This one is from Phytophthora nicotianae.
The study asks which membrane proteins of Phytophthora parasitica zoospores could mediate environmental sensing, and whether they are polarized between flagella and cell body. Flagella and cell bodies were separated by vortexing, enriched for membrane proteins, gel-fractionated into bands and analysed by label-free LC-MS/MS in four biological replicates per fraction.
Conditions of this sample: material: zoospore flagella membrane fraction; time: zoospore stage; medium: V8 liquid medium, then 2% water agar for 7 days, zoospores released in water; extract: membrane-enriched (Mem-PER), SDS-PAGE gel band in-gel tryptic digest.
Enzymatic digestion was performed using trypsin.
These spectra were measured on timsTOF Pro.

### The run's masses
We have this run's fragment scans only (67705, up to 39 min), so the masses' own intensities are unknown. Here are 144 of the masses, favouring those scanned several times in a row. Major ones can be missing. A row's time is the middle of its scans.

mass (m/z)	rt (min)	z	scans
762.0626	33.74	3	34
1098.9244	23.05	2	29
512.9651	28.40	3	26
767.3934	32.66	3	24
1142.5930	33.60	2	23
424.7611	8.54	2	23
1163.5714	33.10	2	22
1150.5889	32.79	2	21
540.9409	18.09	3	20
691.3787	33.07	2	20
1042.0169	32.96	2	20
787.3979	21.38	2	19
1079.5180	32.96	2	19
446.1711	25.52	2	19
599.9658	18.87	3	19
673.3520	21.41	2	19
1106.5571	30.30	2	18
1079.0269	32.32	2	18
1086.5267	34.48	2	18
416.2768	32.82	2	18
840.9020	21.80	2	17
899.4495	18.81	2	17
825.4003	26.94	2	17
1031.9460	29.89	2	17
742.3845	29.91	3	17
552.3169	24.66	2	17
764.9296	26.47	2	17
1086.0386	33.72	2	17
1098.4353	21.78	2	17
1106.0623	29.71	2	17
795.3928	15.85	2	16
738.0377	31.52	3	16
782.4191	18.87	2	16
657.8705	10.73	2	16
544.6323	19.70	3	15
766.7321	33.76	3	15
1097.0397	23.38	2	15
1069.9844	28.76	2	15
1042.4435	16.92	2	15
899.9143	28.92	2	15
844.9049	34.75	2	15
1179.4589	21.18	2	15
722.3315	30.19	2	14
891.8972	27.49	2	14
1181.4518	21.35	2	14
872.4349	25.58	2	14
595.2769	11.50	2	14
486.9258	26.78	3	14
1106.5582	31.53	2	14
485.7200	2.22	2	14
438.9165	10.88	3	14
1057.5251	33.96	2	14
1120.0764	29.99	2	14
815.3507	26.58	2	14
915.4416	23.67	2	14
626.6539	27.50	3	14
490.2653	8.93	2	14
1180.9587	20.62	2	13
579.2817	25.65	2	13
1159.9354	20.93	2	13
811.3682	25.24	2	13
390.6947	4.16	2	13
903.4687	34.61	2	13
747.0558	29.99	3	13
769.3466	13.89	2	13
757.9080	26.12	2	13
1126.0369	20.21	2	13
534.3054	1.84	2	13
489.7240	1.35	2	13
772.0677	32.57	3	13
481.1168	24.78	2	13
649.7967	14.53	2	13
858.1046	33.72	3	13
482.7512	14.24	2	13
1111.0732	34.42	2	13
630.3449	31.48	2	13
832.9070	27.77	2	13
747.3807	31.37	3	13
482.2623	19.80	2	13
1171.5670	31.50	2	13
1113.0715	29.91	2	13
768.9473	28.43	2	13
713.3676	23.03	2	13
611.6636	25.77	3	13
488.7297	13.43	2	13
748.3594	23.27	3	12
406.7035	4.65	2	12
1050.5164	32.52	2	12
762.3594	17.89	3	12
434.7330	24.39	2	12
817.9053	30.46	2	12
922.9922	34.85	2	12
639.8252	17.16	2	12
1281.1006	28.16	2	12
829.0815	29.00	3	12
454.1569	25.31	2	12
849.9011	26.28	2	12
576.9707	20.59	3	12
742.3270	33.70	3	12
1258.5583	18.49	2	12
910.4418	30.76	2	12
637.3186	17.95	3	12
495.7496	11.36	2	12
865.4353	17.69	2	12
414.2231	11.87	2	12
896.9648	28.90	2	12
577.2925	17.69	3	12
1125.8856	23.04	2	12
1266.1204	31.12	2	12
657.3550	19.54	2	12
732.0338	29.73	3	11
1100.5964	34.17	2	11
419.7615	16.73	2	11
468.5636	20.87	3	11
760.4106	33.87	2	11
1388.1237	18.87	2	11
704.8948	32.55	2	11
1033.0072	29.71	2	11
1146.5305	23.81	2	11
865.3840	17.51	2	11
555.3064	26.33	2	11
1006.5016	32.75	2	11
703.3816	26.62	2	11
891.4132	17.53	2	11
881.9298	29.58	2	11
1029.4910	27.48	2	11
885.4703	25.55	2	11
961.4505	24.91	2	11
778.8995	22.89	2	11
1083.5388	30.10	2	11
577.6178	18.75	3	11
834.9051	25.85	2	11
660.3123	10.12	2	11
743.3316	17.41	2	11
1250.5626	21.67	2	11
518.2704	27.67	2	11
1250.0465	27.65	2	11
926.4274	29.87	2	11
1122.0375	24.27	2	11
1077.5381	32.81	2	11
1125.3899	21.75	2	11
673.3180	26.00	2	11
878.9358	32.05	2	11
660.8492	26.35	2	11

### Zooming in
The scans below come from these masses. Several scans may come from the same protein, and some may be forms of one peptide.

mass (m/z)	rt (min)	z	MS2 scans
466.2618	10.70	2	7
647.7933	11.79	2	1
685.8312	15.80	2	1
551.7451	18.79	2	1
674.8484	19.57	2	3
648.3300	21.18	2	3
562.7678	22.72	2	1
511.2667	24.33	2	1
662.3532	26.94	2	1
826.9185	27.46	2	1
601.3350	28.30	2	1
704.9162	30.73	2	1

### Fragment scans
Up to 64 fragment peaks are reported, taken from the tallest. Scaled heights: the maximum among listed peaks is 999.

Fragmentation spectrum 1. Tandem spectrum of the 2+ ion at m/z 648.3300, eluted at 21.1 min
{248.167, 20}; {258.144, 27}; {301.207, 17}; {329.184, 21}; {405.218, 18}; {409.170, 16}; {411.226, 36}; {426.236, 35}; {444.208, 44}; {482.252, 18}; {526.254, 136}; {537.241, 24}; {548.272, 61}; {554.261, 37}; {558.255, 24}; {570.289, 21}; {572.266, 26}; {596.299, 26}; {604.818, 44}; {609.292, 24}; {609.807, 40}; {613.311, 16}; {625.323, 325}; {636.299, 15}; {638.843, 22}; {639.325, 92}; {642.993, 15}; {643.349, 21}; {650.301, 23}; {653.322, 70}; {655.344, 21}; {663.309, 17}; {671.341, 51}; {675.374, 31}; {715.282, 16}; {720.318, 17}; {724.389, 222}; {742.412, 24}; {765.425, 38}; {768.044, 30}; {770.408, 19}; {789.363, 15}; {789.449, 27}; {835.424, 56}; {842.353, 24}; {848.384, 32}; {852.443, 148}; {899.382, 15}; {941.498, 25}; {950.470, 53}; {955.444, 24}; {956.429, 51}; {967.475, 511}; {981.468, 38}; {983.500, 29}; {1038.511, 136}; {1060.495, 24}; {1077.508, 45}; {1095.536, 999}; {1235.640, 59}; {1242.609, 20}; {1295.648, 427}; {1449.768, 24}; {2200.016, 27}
What each peak is: y3 = 411.226 | y4 = 526.254 | y5 = 625.323 | y6 = 724.389 | y7 = 852.443 | y8 = 967.475 | y9 = 1038.511 | y10 = 1095.536 | y10++ = 548.272 | y11++ = 604.818 | b3 = 258.144 | b4 = 329.184 | b5 = 444.208 | b6 = 572.266 | b7 = 671.341 | b8 = 770.408 | y7-NH3 = 835.424 | y11-NH3++ = 596.299 | b6-H2O = 554.261 | b7-H2O = 653.322 | a8 = 742.412 | precursor-H2O++ = 639.325 | precursor = 1295.648
Top hit: SLGADQVVDYTK (almost certain, 99%)

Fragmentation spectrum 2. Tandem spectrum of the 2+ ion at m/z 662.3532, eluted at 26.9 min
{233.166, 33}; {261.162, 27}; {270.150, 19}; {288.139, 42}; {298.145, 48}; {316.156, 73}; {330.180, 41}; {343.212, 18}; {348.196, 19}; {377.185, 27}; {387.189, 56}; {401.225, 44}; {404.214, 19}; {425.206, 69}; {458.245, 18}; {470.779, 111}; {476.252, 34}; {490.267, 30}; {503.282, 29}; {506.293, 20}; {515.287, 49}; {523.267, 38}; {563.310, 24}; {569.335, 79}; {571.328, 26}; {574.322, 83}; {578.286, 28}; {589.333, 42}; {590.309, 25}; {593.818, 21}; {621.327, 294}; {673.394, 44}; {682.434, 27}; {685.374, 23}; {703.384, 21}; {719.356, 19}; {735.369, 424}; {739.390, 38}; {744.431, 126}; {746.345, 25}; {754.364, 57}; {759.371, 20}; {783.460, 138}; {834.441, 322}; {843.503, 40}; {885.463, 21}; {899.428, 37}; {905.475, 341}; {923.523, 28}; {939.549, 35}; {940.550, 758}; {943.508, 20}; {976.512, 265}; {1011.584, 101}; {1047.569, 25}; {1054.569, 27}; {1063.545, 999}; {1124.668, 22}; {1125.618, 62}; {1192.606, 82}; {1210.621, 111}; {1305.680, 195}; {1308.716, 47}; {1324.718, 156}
What each peak is: y3 = 425.206 | y5 = 621.327 | y6 = 735.369 | y7 = 834.441 | y8 = 905.475 | y9 = 976.512 | y10 = 1063.545 | y11 = 1210.621 | b2 = 261.162 | b3 = 348.196 | b5 = 490.267 | b6 = 589.333 | b7 = 703.384 | y10-H2O++ = 523.267 | y11-H2O = 1192.606 | b3-H2O = 330.180 | b4-H2O = 401.225 | b6-H2O = 571.328 | b7-H2O = 685.374 | a2 = 233.166 | internal-FSAA = 377.185
Top hit: IFSAAVNPVDYK (almost certain, 99%)

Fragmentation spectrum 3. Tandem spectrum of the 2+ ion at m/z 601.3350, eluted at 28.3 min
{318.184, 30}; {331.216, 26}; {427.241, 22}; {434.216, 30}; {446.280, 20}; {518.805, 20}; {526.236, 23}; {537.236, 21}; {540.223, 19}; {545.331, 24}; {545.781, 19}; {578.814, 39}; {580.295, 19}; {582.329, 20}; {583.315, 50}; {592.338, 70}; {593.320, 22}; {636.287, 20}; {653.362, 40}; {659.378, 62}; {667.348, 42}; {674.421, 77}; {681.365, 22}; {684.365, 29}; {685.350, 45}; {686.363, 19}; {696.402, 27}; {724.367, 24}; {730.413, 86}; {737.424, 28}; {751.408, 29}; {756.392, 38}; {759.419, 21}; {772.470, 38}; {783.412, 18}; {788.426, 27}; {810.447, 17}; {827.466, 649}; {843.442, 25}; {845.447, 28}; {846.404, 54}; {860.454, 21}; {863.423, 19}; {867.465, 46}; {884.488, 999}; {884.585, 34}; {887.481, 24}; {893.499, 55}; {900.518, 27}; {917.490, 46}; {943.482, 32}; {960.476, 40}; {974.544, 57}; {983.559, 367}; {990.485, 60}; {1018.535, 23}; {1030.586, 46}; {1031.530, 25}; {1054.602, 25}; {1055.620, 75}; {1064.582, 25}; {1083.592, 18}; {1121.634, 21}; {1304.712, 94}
What each peak is: y5 = 545.331 | y6 = 659.378 | y7 = 730.413 | y8 = 827.466 | y9 = 884.488 | y10 = 983.559 | y11 = 1054.602 | b3 = 318.184 | y8-NH3 = 810.447 | y9-NH3 = 867.465 | precursor-H2O++ = 592.338
Top hit: FAVGPANVDLAK (almost certain, 99%)

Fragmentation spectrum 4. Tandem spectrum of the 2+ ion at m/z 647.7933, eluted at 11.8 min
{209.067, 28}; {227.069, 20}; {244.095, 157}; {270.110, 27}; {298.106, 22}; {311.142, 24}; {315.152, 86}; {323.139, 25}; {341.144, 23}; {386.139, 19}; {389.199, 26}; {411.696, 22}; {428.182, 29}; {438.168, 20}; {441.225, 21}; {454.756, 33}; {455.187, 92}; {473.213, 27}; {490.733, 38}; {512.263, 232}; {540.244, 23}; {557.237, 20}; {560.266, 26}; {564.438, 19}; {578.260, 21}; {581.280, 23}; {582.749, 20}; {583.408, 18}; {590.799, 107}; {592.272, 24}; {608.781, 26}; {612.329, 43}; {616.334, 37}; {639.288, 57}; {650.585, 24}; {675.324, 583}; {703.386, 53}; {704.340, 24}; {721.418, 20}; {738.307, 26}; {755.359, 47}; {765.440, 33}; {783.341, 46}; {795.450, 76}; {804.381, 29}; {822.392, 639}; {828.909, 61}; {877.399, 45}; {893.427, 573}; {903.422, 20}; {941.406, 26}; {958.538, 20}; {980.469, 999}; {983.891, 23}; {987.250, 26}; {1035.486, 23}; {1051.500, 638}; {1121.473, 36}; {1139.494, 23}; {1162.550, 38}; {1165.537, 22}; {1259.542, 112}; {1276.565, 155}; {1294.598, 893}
What each peak is: y3 = 441.225 | y4 = 512.263 | y5 = 675.324 | y6 = 822.392 | y6++ = 411.696 | y7 = 893.427 | y8 = 980.469 | y8++ = 490.733 | y9 = 1051.500 | b2 = 244.095 | b7 = 783.341 | y6-H2O = 804.381 | y10-NH3 = 1162.550 | y10-H2O++ = 581.280 | b2-NH3 = 227.069 | b3-NH3 = 298.106 | b5-H2O = 455.187 | precursor-NH3++ = 639.288 | internal-FY = 311.142
Top hit: DQASAFYAEHR (almost certain, 99%)

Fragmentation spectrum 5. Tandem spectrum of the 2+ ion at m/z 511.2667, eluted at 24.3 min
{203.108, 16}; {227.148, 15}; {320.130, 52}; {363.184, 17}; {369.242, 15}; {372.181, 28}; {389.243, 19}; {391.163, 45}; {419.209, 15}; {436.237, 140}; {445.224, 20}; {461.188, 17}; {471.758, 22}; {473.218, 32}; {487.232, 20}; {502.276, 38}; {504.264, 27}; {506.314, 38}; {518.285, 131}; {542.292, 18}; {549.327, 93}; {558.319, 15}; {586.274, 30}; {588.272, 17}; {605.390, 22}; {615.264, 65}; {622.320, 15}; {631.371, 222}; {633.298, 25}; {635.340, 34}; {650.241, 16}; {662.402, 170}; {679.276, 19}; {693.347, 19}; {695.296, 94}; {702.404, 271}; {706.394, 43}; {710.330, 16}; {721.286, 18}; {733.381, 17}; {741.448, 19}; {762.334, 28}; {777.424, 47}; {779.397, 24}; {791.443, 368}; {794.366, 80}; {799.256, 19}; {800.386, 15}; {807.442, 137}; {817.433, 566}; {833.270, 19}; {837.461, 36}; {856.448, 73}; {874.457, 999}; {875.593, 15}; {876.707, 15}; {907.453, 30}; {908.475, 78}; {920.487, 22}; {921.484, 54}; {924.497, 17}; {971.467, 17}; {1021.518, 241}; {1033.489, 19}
What each peak is: y3 = 389.243 | y4 = 518.285 | y5 = 631.371 | y6 = 702.404 | y7 = 817.433 | y8 = 874.457 | b3 = 320.130 | b4 = 391.163 | b6 = 633.298 | b7 = 762.334 | y8-H2O = 856.448 | internal-LEE = 372.181
Top hit: FGDALEEIK (almost certain, 99%)

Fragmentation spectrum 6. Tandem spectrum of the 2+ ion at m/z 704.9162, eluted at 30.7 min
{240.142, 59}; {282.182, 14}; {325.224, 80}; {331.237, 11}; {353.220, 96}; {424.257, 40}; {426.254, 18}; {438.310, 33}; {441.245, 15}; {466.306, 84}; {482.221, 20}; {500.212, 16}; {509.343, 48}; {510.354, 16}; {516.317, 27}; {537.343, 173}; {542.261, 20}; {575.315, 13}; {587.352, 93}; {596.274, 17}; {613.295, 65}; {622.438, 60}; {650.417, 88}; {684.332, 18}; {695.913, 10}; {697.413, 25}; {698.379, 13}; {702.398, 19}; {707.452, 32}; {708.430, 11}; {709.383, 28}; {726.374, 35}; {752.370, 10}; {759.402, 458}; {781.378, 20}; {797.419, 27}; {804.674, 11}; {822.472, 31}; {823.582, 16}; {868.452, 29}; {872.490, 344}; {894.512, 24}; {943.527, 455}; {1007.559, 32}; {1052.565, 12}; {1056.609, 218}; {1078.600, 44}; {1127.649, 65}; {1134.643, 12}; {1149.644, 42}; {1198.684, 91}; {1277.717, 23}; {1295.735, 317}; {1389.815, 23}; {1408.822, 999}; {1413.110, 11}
What each peak is: y3 = 331.237 | y5 = 516.317 | y6 = 587.352 | y8 = 759.402 | y9 = 872.490 | y10 = 943.527 | y11 = 1056.609 | y12 = 1127.649 | y13 = 1198.684 | y14 = 1295.735 | b3 = 282.182 | b4 = 353.220 | b5 = 466.306 | b6 = 537.343 | b7 = 650.417 | b8 = 707.452 | b9 = 822.472 | b11 = 1007.559 | b12 = 1078.600 | b13 = 1149.644 | y14-H2O = 1277.717 | a4 = 325.224 | a5 = 438.310 | precursor-H2O++ = 695.913 | precursor = 1408.822 | internal-PAALA = 424.257
Top hit: LPAALALGDANAAIK (almost certain, 99%)

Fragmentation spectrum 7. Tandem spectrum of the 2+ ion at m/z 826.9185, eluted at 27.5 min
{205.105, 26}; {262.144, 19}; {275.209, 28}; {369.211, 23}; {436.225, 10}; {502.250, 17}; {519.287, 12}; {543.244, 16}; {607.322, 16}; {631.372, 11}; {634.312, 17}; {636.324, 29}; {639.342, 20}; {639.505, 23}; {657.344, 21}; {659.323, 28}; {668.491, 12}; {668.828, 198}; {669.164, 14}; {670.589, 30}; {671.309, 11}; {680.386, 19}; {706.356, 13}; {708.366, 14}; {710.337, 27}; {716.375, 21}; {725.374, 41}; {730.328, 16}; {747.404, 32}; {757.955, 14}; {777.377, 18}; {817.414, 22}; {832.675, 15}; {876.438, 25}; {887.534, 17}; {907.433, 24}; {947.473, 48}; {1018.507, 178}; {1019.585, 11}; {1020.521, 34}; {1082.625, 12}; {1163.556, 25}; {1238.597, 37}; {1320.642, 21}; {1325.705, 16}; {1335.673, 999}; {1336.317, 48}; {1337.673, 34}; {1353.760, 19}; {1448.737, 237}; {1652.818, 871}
What each peak is: y2 = 275.209 | y4 = 519.287 | y5 = 634.312 | y6 = 747.404 | y7 = 876.438 | y8 = 947.473 | y9 = 1018.507 | y11 = 1238.597 | y13 = 1448.737 | b7 = 706.356 | y4-NH3 = 502.250 | y10-H2O = 1163.556 | y12-H2O++ = 659.323 | precursor = 1652.818
Top hit: GFLPGYAAELDEDKK (almost certain, 98%)

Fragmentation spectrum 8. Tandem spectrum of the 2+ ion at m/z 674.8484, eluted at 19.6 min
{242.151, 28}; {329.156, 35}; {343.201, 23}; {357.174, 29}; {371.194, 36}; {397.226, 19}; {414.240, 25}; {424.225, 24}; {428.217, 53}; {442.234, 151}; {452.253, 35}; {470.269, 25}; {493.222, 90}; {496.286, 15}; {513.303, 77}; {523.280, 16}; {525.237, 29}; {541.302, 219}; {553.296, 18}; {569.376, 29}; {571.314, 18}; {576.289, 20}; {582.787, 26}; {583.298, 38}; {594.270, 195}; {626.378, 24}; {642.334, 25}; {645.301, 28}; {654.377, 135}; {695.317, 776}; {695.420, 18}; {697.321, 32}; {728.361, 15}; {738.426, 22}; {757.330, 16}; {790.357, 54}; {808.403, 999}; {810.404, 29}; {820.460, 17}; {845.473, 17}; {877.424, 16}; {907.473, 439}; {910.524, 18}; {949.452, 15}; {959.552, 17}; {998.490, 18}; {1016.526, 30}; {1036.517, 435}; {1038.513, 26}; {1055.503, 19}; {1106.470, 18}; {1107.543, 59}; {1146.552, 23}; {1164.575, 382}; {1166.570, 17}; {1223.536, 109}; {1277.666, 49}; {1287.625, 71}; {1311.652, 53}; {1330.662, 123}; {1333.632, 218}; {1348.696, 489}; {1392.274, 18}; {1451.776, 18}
What each peak is: y4 = 493.222 | y5 = 594.270 | y6 = 695.317 | y7 = 808.403 | y8 = 907.473 | y9 = 1036.517 | y10 = 1107.543 | y11 = 1164.575 | y11++ = 582.787 | y12 = 1277.666 | b3 = 242.151 | b5 = 442.234 | b6 = 541.302 | b10 = 1016.526 | y11-H2O = 1146.552 | b5-H2O = 424.225 | a5 = 414.240 | a6 = 513.303 | precursor = 1348.696 | internal-LGAE = 371.194
Top hit: ALGAEVITTC[+57.0215]SAR (almost certain, 99%)

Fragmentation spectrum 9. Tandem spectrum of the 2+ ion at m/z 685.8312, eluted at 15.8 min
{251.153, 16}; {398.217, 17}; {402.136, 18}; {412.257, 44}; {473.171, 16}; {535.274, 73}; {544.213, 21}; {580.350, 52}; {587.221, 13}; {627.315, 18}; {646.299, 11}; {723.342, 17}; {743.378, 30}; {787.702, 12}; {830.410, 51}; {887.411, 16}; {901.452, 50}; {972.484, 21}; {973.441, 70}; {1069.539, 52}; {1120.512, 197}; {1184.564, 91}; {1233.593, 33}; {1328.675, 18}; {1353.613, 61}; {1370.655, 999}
What each peak is: y5 = 723.342 | y7 = 973.441 | y8 = 1120.512 | y9 = 1233.593 | b2 = 251.153 | b3 = 398.217 | b7-H2O = 887.411 | precursor = 1370.655
Top hit: HLFSYEQQYR (highly likely, 90%)

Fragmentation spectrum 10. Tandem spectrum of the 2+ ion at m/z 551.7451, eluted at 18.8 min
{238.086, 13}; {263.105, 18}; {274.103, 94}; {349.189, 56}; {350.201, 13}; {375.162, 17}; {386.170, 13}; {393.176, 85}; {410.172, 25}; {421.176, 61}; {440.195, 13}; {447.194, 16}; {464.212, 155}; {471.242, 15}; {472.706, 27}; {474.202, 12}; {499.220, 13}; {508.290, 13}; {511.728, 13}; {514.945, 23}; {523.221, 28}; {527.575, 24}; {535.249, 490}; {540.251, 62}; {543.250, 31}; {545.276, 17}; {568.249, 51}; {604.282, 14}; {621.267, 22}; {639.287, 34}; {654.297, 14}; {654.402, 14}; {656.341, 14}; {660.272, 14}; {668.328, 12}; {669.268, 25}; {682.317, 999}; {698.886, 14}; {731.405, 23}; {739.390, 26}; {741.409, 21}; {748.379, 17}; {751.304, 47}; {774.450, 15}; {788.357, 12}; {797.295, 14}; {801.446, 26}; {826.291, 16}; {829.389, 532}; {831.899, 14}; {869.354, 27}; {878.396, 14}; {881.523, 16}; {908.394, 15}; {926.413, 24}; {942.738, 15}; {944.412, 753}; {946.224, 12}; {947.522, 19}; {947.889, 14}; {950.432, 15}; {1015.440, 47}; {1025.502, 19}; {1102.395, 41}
What each peak is: y3 = 349.189 | y4 = 464.212 | y5 = 535.249 | y6 = 682.317 | y7 = 829.389 | y8 = 944.412 | y8++ = 472.706 | y9 = 1015.440 | b3 = 274.103 | b4 = 421.176 | b5 = 568.249 | b6 = 639.287 | y8-H2O = 926.413 | y9-H2O++ = 499.220 | b6-H2O = 621.267 | a4 = 393.176 | a5 = 540.251 | internal-DF = 263.105 | internal-DFF = 410.172
Top hit: SADFFADSSR (almost certain, 99%)

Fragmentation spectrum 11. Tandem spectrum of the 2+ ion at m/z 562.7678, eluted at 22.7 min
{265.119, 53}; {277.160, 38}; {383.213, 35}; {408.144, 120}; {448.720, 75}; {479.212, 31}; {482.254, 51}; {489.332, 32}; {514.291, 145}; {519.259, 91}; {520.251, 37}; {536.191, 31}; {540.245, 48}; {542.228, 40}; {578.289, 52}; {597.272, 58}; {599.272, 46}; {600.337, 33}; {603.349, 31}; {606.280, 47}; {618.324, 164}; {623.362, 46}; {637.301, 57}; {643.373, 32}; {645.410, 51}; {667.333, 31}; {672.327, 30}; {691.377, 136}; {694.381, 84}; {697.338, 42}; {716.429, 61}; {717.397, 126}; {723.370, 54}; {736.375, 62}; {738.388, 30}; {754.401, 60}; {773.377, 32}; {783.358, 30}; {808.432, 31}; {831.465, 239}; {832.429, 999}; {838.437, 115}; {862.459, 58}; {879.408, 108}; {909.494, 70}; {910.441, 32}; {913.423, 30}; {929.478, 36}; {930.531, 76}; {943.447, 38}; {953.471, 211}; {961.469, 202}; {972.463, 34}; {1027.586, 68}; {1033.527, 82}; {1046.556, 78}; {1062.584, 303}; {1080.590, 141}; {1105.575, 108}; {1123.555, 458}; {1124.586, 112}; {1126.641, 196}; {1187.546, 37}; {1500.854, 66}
What each peak is: y4 = 519.259 | y5 = 618.324 | y6 = 717.397 | y7 = 832.429 | y8 = 961.469 | b3 = 408.144 | b5 = 606.280 | a2 = 265.119 | a5 = 578.289
Top hit: YEDVVAWDK (almost certain, 99%)

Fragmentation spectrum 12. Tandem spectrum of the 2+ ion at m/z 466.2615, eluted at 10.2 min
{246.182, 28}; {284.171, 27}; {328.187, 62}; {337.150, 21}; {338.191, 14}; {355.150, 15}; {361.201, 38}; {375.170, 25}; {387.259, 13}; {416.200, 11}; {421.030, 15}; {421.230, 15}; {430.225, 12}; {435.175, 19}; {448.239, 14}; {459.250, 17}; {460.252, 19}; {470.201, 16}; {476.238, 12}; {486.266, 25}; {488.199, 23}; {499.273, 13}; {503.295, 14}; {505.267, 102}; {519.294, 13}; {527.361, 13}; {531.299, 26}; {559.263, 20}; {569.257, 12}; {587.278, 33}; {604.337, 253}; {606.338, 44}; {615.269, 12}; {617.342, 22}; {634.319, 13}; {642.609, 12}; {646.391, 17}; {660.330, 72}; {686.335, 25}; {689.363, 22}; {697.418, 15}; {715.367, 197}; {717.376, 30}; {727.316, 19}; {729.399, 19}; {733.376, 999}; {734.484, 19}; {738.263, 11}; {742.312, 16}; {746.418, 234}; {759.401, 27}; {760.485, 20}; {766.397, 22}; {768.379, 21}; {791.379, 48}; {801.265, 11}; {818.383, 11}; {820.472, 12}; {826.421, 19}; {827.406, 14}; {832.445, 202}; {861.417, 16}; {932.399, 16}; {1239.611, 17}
What each peak is: y2 = 246.182 | y3 = 361.201 | y4 = 448.239 | y5 = 505.267 | y6 = 604.337 | y7 = 733.376 | y8 = 832.445 | b3 = 328.187 | b7 = 686.335 | y4-H2O = 430.225 | y7-H2O = 715.367
Top hit: VVEVGSDVK (almost certain, 99%)

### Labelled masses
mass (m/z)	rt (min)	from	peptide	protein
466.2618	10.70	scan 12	VVEVGSDVK	Enoyl reductase (ER) domain-containing protein (W2M4B0)
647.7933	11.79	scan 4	DQASAFYAEHR	Nucleoside diphosphate kinase-like domain-containing protein (W2L902)
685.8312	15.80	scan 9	HLFSYEQQYR	Nucleoside diphosphate kinase-like domain-containing protein (W2L902)
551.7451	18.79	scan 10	SADFFADSSR	Mannosylglycerate hydrolase MGH1-like glycoside hydrolase domain-containing protein (W2M036)
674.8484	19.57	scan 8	ALGAEVITTC[+57.0215]SAR	Enoyl reductase (ER) domain-containing protein (W2M4B0)
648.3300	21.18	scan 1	SLGADQVVDYTK	Enoyl reductase (ER) domain-containing protein (W2M4B0)
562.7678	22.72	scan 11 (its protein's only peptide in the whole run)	YEDVVAWDK	1-(5-phosphoribosyl)-5-[(5-phosphoribosylamino)methylideneamino]imidazole-4-carboxamideisomerase (W2N1T2) (rests on one peptide)
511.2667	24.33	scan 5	FGDALEEIK	Enoyl reductase (ER) domain-containing protein (W2M4B0)
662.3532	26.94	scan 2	IFSAAVNPVDYK	Enoyl reductase (ER) domain-containing protein (W2M4B0)
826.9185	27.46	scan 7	GFLPGYAAELDEDKK	Mannosylglycerate hydrolase MGH1-like glycoside hydrolase domain-containing protein (W2M036)
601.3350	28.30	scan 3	FAVGPANVDLAK	Nucleoside diphosphate kinase-like domain-containing protein (W2L902)
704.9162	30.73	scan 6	LPAALALGDANAAIK	Nucleoside diphosphate kinase-like domain-containing protein (W2L902)

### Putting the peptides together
- Scans 1, 2, 5, 8 and 12: 5 peptides of Enoyl reductase (ER) domain-containing protein (L917_00153, W2M4B0). These scans cover residues 16-24, 43-54, 83-91, 179-191 and 198-209 of its 327 residues.
- Scans 3, 4, 6 and 9: 4 peptides of Nucleoside diphosphate kinase-like domain-containing protein (L917_08096, W2L902). These scans cover residues 90-99, 126-140, 303-314 and 422-432 of its 1422 residues.
- Scans 7 and 10: 2 peptides of Mannosylglycerate hydrolase MGH1-like glycoside hydrolase domain-containing protein (L914_00708, W2M036). These scans cover residues 383-392 and 403-417 of its 713 residues.